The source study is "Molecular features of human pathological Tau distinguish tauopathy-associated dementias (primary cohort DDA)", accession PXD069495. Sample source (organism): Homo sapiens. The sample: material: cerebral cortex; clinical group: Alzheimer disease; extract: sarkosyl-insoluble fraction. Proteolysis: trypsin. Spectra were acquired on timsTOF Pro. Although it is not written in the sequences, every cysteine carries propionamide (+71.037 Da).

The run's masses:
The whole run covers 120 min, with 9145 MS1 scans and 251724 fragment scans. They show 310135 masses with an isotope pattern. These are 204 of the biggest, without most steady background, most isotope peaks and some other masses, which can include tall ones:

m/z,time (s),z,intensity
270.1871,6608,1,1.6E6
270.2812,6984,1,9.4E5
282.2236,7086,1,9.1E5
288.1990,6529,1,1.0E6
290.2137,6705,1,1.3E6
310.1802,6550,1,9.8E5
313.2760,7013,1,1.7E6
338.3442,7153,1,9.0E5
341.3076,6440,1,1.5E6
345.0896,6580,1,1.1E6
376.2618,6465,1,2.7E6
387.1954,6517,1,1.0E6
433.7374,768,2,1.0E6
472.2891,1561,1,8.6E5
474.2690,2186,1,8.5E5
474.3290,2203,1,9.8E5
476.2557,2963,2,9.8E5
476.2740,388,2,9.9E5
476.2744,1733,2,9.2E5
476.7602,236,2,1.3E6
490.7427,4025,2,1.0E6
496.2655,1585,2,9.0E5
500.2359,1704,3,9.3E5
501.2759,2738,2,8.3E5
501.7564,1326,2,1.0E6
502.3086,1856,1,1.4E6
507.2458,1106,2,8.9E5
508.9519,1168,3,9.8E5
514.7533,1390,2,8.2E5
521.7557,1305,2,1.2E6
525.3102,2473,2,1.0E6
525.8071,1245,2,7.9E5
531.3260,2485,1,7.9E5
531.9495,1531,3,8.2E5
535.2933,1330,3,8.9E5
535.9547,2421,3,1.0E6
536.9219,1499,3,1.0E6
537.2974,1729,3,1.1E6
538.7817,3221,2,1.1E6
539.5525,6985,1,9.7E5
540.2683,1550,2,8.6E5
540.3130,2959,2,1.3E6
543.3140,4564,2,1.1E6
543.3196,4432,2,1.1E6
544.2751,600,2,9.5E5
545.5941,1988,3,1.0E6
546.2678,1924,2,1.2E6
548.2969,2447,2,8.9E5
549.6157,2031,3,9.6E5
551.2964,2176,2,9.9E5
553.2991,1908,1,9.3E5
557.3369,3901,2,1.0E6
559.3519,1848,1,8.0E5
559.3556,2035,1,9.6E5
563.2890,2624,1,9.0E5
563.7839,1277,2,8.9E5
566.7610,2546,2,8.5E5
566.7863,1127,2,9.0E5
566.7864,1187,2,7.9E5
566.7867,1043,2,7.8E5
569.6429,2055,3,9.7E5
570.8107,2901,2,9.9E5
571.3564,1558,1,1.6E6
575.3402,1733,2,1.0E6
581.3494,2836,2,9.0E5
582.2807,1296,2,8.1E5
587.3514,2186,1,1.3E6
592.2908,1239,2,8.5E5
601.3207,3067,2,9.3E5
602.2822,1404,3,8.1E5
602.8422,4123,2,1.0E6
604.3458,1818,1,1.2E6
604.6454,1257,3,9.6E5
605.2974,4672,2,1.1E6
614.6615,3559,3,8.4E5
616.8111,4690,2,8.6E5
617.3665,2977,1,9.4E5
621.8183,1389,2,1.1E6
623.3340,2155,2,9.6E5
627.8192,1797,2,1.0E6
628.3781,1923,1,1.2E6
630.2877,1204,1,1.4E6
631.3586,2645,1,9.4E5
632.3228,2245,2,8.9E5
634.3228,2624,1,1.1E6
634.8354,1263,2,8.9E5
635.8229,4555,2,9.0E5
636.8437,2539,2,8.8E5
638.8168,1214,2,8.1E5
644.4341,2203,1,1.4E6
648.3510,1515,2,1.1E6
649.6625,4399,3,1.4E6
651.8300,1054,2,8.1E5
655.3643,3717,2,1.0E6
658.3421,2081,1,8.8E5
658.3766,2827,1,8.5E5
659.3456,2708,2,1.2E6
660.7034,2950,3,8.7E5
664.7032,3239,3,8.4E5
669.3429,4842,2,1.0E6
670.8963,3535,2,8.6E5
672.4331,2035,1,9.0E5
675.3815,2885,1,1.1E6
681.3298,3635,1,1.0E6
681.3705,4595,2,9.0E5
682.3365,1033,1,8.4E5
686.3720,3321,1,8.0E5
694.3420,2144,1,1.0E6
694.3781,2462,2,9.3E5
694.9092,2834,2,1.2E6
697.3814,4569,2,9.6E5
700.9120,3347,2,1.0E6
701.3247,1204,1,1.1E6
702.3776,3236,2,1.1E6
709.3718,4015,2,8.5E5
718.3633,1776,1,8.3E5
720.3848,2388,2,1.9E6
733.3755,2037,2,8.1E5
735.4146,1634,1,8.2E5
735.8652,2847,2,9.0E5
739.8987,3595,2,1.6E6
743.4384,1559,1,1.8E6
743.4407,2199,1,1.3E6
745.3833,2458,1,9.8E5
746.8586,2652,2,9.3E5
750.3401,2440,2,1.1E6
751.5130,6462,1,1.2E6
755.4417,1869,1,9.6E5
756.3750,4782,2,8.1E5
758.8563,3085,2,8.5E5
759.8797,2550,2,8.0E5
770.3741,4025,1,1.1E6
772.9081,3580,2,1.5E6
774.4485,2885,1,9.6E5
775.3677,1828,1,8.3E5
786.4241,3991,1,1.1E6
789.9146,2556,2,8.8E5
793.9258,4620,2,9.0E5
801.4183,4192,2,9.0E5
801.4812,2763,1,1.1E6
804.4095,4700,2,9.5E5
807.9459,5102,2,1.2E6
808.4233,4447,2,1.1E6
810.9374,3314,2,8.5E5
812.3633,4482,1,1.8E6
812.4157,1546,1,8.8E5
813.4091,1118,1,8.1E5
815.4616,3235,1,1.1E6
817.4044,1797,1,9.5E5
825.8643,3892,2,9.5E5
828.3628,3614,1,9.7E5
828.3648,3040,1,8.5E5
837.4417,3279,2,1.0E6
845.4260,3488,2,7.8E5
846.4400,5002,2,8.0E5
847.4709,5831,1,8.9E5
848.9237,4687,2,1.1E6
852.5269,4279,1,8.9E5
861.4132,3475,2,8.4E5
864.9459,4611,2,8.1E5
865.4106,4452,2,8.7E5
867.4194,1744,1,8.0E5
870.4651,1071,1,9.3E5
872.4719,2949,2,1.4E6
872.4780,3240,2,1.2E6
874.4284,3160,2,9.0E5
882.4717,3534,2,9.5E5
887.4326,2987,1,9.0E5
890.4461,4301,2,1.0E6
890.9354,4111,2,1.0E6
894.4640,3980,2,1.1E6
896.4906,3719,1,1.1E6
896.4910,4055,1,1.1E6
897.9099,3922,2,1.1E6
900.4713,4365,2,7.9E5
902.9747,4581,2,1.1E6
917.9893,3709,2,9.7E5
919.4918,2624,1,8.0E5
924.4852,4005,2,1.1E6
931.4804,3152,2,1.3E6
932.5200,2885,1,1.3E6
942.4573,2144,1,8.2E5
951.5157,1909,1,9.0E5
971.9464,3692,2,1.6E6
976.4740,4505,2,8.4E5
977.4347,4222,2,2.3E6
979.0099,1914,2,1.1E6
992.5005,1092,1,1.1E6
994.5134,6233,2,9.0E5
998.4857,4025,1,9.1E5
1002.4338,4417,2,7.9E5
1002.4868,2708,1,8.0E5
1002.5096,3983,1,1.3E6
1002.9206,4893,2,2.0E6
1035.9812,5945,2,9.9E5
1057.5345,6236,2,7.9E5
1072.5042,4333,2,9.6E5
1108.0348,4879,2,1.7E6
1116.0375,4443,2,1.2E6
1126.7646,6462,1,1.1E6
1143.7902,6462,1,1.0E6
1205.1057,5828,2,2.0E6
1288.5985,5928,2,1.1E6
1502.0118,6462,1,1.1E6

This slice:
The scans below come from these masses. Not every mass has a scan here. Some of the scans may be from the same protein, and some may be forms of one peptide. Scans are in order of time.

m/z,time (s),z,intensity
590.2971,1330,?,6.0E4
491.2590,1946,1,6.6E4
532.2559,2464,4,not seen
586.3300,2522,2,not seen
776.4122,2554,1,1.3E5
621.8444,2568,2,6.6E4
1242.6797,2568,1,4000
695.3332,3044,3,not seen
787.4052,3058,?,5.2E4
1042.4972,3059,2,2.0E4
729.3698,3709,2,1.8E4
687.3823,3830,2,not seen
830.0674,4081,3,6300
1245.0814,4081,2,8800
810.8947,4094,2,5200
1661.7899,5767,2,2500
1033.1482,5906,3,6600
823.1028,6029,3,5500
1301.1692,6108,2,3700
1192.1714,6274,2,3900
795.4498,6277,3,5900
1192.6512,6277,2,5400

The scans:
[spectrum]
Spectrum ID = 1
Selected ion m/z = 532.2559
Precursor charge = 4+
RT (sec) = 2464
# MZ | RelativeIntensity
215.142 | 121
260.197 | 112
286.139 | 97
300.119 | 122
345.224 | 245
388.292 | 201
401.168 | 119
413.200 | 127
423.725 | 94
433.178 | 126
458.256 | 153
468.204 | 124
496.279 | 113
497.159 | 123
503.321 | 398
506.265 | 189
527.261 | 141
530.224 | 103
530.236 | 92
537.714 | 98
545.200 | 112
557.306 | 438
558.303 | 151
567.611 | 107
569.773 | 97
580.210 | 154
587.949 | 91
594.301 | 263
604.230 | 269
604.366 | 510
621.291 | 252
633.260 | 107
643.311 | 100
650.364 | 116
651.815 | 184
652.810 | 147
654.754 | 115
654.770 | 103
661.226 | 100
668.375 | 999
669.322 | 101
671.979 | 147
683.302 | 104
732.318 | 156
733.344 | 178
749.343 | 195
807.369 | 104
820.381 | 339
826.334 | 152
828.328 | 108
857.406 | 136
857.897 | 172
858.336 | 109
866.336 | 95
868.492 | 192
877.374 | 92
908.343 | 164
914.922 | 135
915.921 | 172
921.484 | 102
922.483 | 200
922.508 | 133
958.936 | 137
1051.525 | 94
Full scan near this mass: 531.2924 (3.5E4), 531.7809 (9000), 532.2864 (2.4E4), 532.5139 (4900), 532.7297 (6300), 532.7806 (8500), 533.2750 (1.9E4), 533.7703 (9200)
Identified fragments: 260.197 = y2; 300.119 = PSD internal; 388.292 = y3; 401.168 = PSDT internal; 413.200 = b4; 497.159 = DHED internal; 503.321 = y4; 545.200 = YDHE internal; 594.301 = y10²⁺; 604.366 = y5; 643.311 = b6-H2O; 651.815 = y11²⁺; 733.344 = y12²⁺; 857.406 = y14²⁺; 914.922 = y15²⁺; 921.484 = y8
Match: IPSDTFYDHEDTTTDKLK
Assignment confidence: 99%
Close rivals: -
From: Dystroglycan 1 (DAG1, Q14118)

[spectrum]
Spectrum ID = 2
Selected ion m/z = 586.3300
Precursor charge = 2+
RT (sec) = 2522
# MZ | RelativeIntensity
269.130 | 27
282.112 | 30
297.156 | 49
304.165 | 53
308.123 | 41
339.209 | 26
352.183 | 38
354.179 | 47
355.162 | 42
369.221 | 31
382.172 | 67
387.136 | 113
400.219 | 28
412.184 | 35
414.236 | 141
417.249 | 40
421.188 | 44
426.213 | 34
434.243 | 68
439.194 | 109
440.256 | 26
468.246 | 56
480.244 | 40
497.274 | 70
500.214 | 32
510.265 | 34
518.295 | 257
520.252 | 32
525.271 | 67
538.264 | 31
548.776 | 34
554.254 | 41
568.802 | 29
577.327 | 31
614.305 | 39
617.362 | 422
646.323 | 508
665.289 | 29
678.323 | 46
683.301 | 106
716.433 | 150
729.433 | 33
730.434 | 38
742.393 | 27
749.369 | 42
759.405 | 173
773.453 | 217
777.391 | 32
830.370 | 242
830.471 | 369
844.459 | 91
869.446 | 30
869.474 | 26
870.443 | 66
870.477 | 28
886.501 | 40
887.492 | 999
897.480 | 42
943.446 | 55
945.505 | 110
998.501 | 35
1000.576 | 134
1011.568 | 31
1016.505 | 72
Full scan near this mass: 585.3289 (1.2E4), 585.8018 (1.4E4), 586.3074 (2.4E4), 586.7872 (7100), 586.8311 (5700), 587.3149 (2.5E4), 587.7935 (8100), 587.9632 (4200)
Identified fragments: 304.165 = y2; 382.172 = b5-NH3; 400.219 = y3-NH3; 417.249 = y3; 439.194 = b6-NH3; 518.295 = y4; 538.264 = b7-NH3; 577.327 = precursor-H2O²⁺; 617.362 = y5; 716.433 = y6; 773.453 = y7; 830.471 = y8; 869.474 = y9-H2O; 870.477 = y9-NH3; 887.492 = y9; 1000.576 = y10
Match: GNLGGGVVTIER
Assignment confidence: 99%
Close rivals: -
From: Large ribosomal subunit protein eL22 (RPL22, P35268)

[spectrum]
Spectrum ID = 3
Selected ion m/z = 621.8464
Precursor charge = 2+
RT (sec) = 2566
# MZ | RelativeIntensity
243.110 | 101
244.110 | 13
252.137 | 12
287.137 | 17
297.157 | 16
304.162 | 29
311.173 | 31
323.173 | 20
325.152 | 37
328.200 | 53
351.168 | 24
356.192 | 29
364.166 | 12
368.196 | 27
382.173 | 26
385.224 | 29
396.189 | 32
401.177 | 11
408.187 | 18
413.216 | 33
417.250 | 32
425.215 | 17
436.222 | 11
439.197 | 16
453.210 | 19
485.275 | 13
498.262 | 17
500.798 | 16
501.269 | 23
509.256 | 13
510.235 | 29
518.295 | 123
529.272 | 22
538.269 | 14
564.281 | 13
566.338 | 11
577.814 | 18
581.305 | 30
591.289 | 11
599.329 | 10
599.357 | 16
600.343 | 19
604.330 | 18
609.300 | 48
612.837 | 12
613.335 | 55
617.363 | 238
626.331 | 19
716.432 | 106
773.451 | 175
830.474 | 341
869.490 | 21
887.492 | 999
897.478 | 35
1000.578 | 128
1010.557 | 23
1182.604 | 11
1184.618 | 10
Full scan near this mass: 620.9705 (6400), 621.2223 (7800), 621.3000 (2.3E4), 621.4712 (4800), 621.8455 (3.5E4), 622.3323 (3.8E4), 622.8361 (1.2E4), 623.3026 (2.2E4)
Compared with scan 2, this peptide measures about 71.03 Da heavier. Shared peaks include that scan's y3, y4, y5, y6, y7, y8, y9 and y10.
Identified fragments: 243.110 = b3; 287.137 = y2-NH3; 304.162 = y2; 328.200 = a4; 356.192 = b4; 396.189 = b5-NH3; 413.216 = b5; 417.250 = y3; 453.210 = b6-NH3; 500.798 = y10²⁺; 501.269 = y4-NH3; 510.235 = b7-NH3; 518.295 = y4; 577.814 = y12-NH3²⁺; 599.357 = y5-H2O; 600.343 = y5-NH3; 609.300 = b8-NH3; 612.837 = precursor-H2O²⁺; 613.335 = precursor-NH3²⁺; 617.363 = y5; 626.331 = b8; 716.432 = y6; 773.451 = y7; 830.474 = y8; 869.490 = y9-H2O; 887.492 = y9; 1000.578 = y10
Match: AGNLGGGVVTIER
Assignment confidence: 99%
Close rivals: -
From: Large ribosomal subunit protein eL22 (RPL22, P35268)

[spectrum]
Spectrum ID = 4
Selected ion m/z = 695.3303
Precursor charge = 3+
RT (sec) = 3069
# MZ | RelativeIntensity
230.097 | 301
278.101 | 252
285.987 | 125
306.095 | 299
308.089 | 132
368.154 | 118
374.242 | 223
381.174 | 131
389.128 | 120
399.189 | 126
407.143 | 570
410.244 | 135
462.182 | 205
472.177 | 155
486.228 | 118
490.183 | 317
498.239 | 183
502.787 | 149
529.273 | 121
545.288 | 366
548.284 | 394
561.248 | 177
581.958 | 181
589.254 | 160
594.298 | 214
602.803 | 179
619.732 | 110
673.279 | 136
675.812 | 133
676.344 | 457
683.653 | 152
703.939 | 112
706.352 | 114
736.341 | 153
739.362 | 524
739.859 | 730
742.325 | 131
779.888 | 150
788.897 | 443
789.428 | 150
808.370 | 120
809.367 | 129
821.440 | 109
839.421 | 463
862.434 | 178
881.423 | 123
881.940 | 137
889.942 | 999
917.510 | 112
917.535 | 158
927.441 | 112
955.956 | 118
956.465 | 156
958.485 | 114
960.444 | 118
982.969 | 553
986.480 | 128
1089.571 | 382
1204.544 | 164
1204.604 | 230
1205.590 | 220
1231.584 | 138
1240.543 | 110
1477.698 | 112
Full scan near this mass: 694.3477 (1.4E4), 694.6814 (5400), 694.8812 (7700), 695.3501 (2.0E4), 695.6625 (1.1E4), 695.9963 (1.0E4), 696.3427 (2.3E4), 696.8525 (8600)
Identified fragments: 278.101 = a2; 306.095 = b2; 374.242 = y3; 389.128 = b3-H2O; 407.143 = b3; 490.183 = b4-H2O; 545.288 = y9²⁺; 548.284 = y4; 589.254 = b5-H2O; 594.298 = y10-NH3²⁺; 602.803 = y10²⁺; 676.344 = y5; 739.362 = y12²⁺; 739.859 = y12²⁺ iso1; 779.888 = y13-H2O²⁺; 788.897 = y13²⁺; 789.428 = y6; 839.421 = y14²⁺; 881.423 = y15-NH3²⁺; 889.942 = y15²⁺; 917.535 = y7; 960.444 = b16-H2O²⁺; 1089.571 = y9; 1204.604 = y10; 1477.698 = y12
Match: CMTTVSWDGDKLQCVQK
Assignment confidence: 99%
Close rivals: -
From: Retinol-binding protein 1 (RBP1, P09455)

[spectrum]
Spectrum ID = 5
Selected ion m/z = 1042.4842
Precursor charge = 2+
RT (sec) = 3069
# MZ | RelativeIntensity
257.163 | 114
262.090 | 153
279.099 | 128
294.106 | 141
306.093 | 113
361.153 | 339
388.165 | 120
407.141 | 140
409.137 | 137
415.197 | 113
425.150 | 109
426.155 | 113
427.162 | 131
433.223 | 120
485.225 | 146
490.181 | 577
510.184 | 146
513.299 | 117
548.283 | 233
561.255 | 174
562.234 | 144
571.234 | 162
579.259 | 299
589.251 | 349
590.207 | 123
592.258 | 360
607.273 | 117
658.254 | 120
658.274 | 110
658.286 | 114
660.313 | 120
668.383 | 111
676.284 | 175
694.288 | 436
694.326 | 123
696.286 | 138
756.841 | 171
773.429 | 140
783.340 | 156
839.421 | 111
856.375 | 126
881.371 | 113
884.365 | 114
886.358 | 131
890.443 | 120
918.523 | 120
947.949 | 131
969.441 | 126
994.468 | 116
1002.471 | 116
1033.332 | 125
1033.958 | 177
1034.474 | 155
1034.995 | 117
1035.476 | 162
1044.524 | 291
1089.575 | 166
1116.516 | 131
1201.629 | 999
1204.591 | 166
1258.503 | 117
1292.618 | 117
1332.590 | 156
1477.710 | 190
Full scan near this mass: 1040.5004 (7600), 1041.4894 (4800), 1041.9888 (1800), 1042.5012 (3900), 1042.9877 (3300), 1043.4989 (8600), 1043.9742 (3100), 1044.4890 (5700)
Same neutral mass as scan 4, at another charge and at about the same time. The peaks in common include scan 4's b2, b3, y4, y9, y10, y12 and y14²⁺.
Identified fragments: 306.093 = b2; 407.141 = b3; 490.181 = b4-H2O; 548.283 = y4; 589.251 = b5-H2O; 676.284 = b6-H2O; 694.288 = b6; 839.421 = y14²⁺; 969.441 = b16²⁺; 1033.958 = precursor-NH3²⁺; 1089.575 = y9; 1204.591 = y10; 1477.710 = y12
Match: CMTTVSWDGDKLQCVQK
Assignment confidence: 99%
Close rivals: -
From: Retinol-binding protein 1 (RBP1, P09455)

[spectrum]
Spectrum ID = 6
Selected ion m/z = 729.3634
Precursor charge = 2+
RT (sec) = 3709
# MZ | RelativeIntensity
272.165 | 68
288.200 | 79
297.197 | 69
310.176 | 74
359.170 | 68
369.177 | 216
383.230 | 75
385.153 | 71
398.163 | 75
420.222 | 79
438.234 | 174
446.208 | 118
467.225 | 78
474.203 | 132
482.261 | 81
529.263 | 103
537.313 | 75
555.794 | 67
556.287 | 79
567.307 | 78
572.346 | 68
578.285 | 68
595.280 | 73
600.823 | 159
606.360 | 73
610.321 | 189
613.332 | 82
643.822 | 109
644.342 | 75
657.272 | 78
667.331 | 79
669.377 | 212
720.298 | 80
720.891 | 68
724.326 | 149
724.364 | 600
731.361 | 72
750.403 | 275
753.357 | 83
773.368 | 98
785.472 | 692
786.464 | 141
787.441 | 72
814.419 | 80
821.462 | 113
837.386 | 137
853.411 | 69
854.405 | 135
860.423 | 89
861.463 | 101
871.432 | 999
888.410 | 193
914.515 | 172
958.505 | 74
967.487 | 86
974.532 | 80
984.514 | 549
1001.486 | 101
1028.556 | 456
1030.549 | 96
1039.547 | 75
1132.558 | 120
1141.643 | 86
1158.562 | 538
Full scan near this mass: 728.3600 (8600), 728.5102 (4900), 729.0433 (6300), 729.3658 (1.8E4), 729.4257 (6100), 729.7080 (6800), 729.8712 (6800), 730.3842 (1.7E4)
Identified fragments: 310.176 = y2; 420.222 = y3-H2O; 438.234 = y3; 446.208 = a4; 474.203 = b4; 610.321 = y5; 724.364 = y6; 854.405 = y7-NH3; 871.432 = y7; 967.487 = y8-NH3; 984.514 = y8; 1158.562 = y9
Match: ADICLFNTAQYK
Assignment confidence: 99%
Close rivals: -
From: Beta-arrestin-1 (ARRB1, P49407)

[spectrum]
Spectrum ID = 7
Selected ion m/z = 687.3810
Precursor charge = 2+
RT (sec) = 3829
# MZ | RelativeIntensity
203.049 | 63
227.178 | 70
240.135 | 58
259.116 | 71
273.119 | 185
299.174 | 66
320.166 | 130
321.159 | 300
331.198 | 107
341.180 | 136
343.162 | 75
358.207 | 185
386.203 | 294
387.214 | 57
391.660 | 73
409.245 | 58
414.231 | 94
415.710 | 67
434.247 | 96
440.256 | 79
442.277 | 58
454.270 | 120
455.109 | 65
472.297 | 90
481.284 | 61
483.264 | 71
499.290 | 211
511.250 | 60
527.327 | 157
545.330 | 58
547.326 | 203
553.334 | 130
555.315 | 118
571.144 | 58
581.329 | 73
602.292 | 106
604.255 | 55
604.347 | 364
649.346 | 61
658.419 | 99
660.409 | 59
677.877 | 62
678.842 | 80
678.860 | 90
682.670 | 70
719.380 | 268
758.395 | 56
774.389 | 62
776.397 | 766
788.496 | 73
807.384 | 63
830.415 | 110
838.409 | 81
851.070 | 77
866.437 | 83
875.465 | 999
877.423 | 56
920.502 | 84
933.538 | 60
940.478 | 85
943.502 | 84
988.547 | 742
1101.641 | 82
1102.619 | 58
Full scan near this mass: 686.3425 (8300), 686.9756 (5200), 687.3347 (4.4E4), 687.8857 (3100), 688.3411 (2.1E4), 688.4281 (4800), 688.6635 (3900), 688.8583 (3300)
Identified fragments: 273.119 = b3; 321.159 = y2; 343.162 = GN[Deamidated]GL internal; 358.207 = a4; 386.203 = b4; 434.247 = y3; 499.290 = b5; 547.326 = y4; 581.329 = b6-NH3; 604.347 = y5; 678.860 = precursor-NH3²⁺; 719.380 = y6; 776.397 = y7; 875.465 = y8; 988.547 = y9; 1101.641 = y10
Match: SANILVGN[Deamidated]GLICK
Assignment confidence: 99%
Close rivals: -
From: Tyrosine-protein kinase Fyn (FYN, P06241)

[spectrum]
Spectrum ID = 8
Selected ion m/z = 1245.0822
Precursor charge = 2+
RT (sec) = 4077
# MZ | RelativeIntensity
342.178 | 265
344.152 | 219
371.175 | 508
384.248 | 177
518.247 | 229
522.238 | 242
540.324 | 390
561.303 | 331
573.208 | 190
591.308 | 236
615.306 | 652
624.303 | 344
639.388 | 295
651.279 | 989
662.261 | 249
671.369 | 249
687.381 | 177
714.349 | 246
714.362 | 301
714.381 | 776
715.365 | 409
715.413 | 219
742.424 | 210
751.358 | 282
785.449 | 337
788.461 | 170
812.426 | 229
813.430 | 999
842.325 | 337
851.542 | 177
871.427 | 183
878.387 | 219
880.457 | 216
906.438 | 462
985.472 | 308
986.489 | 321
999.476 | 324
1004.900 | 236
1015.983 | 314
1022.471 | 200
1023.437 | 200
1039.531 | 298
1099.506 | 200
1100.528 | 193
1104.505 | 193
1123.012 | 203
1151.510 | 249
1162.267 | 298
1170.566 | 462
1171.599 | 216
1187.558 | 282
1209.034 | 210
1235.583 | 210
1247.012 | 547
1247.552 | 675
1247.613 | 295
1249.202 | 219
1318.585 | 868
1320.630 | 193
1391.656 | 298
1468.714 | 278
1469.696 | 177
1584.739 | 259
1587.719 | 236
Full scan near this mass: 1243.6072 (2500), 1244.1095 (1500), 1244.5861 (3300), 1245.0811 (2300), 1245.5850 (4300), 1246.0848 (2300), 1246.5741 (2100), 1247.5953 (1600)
Identified fragments: 371.175 = b3; 522.238 = y4; 540.324 = PVMLV internal; 615.306 = b5; 639.388 = PVMLVV internal; 651.279 = y5; 714.362 = b6; 715.365 = b6 iso1; 813.430 = b7; 906.438 = y8; 985.472 = b9; 1099.506 = b10; 1100.528 = y21-NH3²⁺; 1170.566 = b11; 1235.583 = precursor-H2O²⁺; 1318.585 = y12; 1320.630 = b13-H2O
Match: CPVMLVVGDNAPAEDGVVECNSK via the M+1 peak
Assignment confidence: 90%
Close rivals: -
From: Protein NDRG4 (NDRG4, Q9ULP0)

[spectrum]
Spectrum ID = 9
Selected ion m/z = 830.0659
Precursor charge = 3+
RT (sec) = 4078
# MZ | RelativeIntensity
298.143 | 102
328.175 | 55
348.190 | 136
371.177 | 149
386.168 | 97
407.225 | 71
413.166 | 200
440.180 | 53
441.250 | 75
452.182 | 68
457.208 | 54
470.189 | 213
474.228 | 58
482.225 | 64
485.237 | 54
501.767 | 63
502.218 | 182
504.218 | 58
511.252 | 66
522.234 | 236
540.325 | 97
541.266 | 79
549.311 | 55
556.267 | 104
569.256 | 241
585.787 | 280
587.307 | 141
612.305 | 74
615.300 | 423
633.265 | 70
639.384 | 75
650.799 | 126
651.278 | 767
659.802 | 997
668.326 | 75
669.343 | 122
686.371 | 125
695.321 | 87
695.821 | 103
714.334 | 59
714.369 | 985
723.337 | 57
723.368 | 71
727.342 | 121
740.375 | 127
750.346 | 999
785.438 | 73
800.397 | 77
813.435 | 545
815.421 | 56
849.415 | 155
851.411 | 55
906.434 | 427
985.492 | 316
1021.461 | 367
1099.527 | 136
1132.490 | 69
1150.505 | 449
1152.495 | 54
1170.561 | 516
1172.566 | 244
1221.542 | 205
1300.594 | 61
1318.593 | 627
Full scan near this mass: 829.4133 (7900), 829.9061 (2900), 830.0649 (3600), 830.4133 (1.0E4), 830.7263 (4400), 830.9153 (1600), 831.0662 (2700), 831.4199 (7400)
Identified fragments: 348.190 = y3; 371.177 = b3; 386.168 = VGDN internal; 413.166 = PAED internal; 441.250 = PVML internal; 470.189 = PAEDG internal; 502.218 = b4; 504.218 = y4-H2O; 522.234 = y4; 540.325 = PVMLV internal; 569.256 = PAEDGV internal; 587.307 = a5; 615.300 = b5; 633.265 = y5-H2O; 650.799 = y12-H2O²⁺; 651.278 = y5; 659.802 = y12²⁺; 686.371 = a6; 695.321 = y13²⁺; 695.821 = y13²⁺ iso1; 714.369 = b6; 750.346 = y6; 785.438 = a7; 813.435 = b7; 849.415 = y7; 906.434 = y8; 985.492 = b9; 1021.461 = y9; 1099.527 = b10; 1132.490 = y10-H2O; 1150.505 = y10; 1170.561 = b11; 1221.542 = y11; 1300.594 = y12-H2O; 1318.593 = y12
Match: CPVMLVVGDNAPAEDGVVECNSK
Assignment confidence: 99%
Close rivals: -
From: Protein NDRG4 (NDRG4, Q9ULP0)

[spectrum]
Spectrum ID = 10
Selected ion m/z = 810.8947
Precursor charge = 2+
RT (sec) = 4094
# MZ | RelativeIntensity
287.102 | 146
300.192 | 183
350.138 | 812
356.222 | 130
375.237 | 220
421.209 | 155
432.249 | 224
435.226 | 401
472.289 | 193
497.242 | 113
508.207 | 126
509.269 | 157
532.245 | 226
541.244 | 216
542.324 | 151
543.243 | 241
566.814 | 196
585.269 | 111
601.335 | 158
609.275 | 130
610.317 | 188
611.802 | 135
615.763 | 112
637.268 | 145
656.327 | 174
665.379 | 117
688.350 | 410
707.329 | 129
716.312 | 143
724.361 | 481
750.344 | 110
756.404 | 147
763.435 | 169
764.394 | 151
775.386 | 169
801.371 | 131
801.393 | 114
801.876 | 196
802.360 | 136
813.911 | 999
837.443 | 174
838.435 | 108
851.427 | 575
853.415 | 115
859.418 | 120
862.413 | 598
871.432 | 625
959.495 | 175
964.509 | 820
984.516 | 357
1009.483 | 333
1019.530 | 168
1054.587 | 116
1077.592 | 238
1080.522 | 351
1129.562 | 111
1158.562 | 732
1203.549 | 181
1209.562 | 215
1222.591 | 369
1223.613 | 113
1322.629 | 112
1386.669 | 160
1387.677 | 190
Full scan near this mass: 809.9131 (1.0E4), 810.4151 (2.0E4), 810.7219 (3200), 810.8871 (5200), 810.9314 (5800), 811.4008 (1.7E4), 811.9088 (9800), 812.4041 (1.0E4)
Compared with scan 6, this peptide measures about 163.06 Da heavier. The peaks in common include that scan's y5, y6, y7, y8 and y9. Moved by the same mass: that scan's b4 to 637.268 (b5 here).
Identified fragments: 350.138 = b3; 421.209 = y3-NH3; 509.269 = y4; 610.317 = y5; 637.268 = b5; 707.329 = y6-NH3; 724.361 = y6; 750.344 = b6; 801.876 = precursor-H2O²⁺; 853.415 = y7-H2O; 871.432 = y7; 984.516 = y8; 1158.562 = y9; 1386.669 = y11; 1387.677 = y11 iso1
Match: YADICLFNTAQYK
Assignment confidence: 99%
Close rivals: -
From: Beta-arrestin-1 (ARRB1, P49407)

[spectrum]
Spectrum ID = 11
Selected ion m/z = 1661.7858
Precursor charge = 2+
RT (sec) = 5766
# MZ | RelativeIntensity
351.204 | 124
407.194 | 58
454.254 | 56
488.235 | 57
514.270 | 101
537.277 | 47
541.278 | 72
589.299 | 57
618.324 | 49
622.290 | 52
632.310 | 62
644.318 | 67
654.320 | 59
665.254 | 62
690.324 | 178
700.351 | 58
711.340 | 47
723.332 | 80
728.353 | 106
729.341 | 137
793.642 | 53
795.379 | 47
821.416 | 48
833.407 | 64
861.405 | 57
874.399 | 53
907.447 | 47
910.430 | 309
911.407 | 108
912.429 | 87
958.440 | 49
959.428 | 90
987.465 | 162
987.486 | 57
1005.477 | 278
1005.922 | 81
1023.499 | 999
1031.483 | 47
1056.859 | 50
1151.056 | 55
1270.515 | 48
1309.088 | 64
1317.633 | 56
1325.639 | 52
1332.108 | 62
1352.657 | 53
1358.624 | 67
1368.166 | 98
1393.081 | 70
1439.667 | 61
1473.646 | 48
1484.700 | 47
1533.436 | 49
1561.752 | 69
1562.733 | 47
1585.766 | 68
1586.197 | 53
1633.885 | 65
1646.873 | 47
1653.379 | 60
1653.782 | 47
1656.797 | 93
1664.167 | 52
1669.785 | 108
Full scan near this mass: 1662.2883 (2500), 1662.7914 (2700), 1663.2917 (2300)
Identified fragments: 351.204 = y3; 514.270 = y4; 632.310 = PSNYVA internal; 690.324 = b7; 700.351 = y5; 729.341 = b8-H2O; 861.405 = y15-H2O²⁺; 910.430 = b9; 958.440 = y7; 1023.499 = b10; 1484.700 = b14; 1561.752 = y28²⁺
Match: SLTTGETGYIPSNYVAPVDSIQAEEWYFGK
Assignment confidence: 90%
Close rivals: -
From: Tyrosine-protein kinase Fyn (FYN, P06241)

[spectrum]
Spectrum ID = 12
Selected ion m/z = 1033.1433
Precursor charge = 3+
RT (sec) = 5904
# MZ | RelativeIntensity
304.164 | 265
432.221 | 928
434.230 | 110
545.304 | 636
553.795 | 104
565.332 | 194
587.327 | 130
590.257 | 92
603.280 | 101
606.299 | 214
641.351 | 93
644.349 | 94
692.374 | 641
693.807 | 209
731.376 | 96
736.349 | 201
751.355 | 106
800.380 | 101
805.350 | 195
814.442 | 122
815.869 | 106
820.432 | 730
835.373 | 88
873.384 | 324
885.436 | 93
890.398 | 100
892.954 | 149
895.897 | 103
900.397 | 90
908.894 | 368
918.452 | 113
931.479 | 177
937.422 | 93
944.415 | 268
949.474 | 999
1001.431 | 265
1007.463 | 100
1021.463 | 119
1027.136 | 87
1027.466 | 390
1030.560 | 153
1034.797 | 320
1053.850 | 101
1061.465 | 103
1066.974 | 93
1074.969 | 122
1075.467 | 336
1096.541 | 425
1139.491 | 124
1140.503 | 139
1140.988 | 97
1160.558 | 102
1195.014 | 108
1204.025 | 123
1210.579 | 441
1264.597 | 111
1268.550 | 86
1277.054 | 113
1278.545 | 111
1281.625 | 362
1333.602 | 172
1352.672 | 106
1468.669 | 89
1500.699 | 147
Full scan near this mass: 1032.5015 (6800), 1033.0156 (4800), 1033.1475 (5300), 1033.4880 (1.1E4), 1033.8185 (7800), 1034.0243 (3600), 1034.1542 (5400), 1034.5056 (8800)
Identified fragments: 304.164 = y2; 432.221 = y3; 545.304 = y4; 692.374 = y5; 693.807 = b12²⁺; 815.869 = b14²⁺; 820.432 = y6; 873.384 = b15²⁺; 908.894 = b16²⁺; 931.479 = y7-H2O; 944.415 = b17²⁺; 949.474 = y7; 1001.431 = b18²⁺; 1027.136 = precursor-H2O³⁺; 1027.466 = precursor-NH3³⁺; 1074.969 = b19²⁺; 1096.541 = y8; 1139.491 = b20²⁺; 1195.014 = b21-NH3²⁺; 1210.579 = y9; 1264.597 = y10-NH3; 1268.550 = b22-NH3²⁺; 1277.054 = b22²⁺; 1281.625 = y10; 1333.602 = b23²⁺; 1352.672 = y11
Match: FTLDCTHPVEDGIMDAANFEQFLQER
Assignment confidence: 90%
Close rivals: -
From: Large ribosomal subunit protein eL22 (RPL22, P35268)

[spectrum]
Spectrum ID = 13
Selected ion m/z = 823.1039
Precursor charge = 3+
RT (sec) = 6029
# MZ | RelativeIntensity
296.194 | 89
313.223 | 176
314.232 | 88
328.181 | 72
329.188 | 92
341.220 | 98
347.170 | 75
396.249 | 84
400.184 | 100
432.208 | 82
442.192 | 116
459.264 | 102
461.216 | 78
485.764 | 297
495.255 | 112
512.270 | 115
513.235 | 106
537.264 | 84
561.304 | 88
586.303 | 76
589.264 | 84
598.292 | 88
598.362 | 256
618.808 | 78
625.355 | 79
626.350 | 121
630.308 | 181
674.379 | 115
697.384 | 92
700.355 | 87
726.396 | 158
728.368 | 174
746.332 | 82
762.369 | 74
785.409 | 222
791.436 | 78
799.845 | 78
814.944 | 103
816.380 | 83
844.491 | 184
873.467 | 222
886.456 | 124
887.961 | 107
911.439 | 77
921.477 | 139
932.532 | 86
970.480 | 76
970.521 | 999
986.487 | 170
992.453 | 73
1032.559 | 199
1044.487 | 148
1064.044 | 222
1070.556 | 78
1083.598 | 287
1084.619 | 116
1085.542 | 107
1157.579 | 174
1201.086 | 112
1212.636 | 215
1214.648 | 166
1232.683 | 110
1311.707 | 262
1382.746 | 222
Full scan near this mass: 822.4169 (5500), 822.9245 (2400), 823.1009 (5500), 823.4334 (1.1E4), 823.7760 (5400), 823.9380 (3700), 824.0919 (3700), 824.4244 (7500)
Identified fragments: 313.223 = a4; 341.220 = b4; 485.764 = y8²⁺; 495.255 = b6-H2O; 512.270 = y4; 625.355 = y5; 626.350 = b7; 697.384 = b8; 726.396 = y6; 873.467 = y7; 921.477 = y17²⁺; 970.521 = y8; 986.487 = b11; 1064.044 = y20²⁺; 1083.598 = y9; 1085.542 = b12; 1212.636 = y10; 1311.707 = y11; 1382.746 = y12
Match: GGLLGDLASSDVAVELPFTLMHPK
Assignment confidence: 99%
Close rivals: -
From: Beta-arrestin-1 (ARRB1, P49407)

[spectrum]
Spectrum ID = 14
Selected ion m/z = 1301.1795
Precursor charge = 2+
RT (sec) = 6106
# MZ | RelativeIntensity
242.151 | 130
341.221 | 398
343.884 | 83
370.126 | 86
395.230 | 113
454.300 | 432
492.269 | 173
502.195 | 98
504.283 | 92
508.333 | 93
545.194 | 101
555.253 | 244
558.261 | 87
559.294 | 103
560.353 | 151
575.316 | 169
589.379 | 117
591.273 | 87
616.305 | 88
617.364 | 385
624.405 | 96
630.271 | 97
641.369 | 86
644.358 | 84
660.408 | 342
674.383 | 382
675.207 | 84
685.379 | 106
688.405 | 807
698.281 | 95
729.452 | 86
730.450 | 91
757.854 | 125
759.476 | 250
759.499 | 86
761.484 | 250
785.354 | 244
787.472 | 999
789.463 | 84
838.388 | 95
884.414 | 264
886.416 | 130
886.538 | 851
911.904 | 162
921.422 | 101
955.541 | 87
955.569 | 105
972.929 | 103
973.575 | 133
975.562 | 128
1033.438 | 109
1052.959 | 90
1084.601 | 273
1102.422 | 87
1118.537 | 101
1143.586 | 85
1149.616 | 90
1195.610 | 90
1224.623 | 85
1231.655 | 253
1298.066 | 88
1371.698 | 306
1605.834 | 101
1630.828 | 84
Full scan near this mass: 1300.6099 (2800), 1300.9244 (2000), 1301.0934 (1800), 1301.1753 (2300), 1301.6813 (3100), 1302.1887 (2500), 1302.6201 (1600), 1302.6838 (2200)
Identified fragments: 242.151 = QL internal; 341.221 = b3; 454.300 = b4; 504.283 = VQLY internal; 555.253 = y4; 617.364 = b5; 660.408 = a6; 688.405 = b6; 759.476 = a7; 785.354 = y6; 787.472 = b7; 884.414 = y7; 886.538 = b8; 955.569 = b9-H2O; 973.575 = b9; 1084.601 = b10-H2O; 1231.655 = b11
Match: LVQLYAVVSEEPIYIVTEYMNK
Assignment confidence: 99%
Close rivals: -
From: Tyrosine-protein kinase Fyn (FYN, P06241)

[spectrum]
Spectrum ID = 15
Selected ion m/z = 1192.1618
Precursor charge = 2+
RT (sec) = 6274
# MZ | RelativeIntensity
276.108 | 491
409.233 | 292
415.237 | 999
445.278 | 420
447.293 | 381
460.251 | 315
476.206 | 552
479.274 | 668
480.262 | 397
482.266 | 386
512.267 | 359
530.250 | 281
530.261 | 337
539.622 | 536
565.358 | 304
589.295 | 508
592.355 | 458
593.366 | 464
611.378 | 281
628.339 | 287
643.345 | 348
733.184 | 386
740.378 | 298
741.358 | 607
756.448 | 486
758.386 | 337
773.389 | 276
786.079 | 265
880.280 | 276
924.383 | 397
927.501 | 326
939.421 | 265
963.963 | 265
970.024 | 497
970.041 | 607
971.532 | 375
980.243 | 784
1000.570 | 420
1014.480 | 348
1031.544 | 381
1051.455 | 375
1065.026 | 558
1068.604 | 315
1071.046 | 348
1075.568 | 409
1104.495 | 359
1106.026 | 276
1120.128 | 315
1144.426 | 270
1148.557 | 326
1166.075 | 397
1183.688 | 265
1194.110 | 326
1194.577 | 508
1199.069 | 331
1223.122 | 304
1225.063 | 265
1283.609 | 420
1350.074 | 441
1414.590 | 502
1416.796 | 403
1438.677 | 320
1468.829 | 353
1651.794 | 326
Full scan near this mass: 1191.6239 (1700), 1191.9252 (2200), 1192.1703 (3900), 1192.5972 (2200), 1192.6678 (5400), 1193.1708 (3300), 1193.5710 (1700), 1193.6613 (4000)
Identified fragments: 415.237 = y4; 445.278 = b4; 530.261 = y5; 592.355 = b5; 643.345 = y6; 970.024 = y18²⁺; 1068.604 = y10
Match: FALIFPDLVEGLVLVNIDPNGK
Assignment confidence: 90%
Close rivals: -
From: Protein NDRG4 (NDRG4, Q9ULP0)

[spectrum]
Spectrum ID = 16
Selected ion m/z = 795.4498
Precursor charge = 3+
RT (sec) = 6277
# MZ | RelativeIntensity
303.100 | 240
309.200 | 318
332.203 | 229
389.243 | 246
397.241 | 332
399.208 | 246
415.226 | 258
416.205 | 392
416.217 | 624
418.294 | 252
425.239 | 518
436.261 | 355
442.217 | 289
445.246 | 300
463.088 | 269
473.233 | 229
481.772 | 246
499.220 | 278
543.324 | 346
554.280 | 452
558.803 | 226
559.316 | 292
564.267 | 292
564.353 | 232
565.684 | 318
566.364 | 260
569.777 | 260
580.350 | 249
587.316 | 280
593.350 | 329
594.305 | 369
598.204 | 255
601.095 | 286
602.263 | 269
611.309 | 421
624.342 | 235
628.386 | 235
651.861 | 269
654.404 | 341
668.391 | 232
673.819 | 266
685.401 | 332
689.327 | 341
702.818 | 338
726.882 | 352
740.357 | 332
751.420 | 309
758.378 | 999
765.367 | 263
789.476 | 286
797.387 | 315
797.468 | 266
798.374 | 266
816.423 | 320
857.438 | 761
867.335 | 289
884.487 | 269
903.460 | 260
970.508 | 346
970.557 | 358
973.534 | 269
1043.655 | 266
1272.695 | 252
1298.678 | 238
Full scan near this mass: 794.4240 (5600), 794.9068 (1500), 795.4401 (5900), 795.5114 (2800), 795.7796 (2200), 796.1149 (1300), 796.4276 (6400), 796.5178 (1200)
Identified fragments: -
Match: unknown

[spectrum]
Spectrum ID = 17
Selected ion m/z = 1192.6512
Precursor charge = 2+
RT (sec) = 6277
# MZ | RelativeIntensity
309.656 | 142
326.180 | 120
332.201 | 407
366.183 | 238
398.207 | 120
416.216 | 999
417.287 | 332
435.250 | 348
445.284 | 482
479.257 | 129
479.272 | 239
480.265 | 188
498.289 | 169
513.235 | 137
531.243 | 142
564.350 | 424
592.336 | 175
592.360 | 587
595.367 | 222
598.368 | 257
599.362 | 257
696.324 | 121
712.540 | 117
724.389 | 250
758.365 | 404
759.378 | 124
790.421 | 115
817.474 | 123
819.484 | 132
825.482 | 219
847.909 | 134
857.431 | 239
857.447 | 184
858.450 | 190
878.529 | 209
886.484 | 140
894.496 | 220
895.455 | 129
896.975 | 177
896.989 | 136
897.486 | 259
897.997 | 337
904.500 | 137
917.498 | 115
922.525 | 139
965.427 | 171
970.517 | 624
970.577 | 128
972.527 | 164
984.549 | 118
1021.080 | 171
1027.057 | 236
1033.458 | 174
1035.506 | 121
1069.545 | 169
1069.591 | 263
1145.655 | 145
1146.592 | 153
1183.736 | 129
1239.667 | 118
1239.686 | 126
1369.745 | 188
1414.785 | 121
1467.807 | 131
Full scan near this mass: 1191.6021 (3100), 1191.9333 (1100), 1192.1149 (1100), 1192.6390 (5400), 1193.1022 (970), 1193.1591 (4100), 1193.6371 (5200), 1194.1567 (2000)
Compared with scan 15, the neutral mass is about 0.98 Da heavier. Shared peaks include scan 15's b4 and b5. Shifted by that mass: that scan's y4 to 416.216, y5 to 531.243, y10 to 1069.591.
Identified fragments: 332.201 = b3; 398.207 = y4-H2O; 416.216 = y4; 417.287 = a4; 445.284 = b4; 513.235 = y5-H2O; 531.243 = y5; 592.360 = b5; 758.365 = y7; 857.431 = y8; 896.989 = y17²⁺; 897.486 = y17²⁺ iso1; 917.498 = b8; 970.517 = y9; 1027.057 = y19²⁺; 1069.591 = y10; 1239.686 = y12; 1414.785 = b13; 1467.807 = y14
Match: FALIFPDLVEGLVLVNIDPN[Deamidated]GK
Assignment confidence: 55%
Close rivals: -
From: Protein NDRG4 (NDRG4, Q9ULP0), if the peptide is right

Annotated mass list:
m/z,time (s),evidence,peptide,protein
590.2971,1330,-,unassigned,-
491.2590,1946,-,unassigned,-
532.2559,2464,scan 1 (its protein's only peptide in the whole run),IPSDTFYDHEDTTTDKLK,DAG1 (rests on one peptide)
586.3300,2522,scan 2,GNLGGGVVTIER,RPL22
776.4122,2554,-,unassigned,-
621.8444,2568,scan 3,AGNLGGGVVTIER,RPL22
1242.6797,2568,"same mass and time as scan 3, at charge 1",AGNLGGGVVTIER,RPL22
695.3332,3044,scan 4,CMTTVSWDGDKLQCVQK,RBP1
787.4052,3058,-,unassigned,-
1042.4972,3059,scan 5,CMTTVSWDGDKLQCVQK,RBP1
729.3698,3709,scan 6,ADICLFNTAQYK,ARRB1
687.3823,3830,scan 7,SANILVGN[Deamidated]GLICK,FYN
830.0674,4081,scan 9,CPVMLVVGDNAPAEDGVVECNSK,NDRG4
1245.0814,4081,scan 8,CPVMLVVGDNAPAEDGVVECNSK via the M+1 peak,NDRG4
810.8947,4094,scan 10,YADICLFNTAQYK,ARRB1
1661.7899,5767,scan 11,SLTTGETGYIPSNYVAPVDSIQAEEWYFGK,FYN
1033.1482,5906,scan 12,FTLDCTHPVEDGIMDAANFEQFLQER,RPL22
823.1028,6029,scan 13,GGLLGDLASSDVAVELPFTLMHPK,ARRB1
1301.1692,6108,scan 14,LVQLYAVVSEEPIYIVTEYMNK,FYN
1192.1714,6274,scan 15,FALIFPDLVEGLVLVNIDPNGK,NDRG4
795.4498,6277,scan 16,unassigned,-
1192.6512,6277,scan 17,FALIFPDLVEGLVLVNIDPN[Deamidated]GK (uncertain),"NDRG4, if the peptide is right"

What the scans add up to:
- Scans 2, 3 and 12: 3 peptides of Large ribosomal subunit protein eL22 (RPL22, P35268). These scans cover residues 21-46 and 53-65 of its 128 residues.
- Scans 6, 10 and 13: 3 peptides of Beta-arrestin-1 (ARRB1, P49407). These scans cover residues 238-250 and 332-355 of its 418 residues.
- Scans 7, 11 and 14: 3 peptides of Tyrosine-protein kinase Fyn (FYN, P06241). These scans cover residues 124-153, 326-347 and 393-405 of its 537 residues.
- Scans 8, 9 and 15: 2 peptides of Protein NDRG4 (NDRG4, Q9ULP0). These scans cover residues 123-144 and 227-249 of its 352 residues. Scan 17 may belong here too.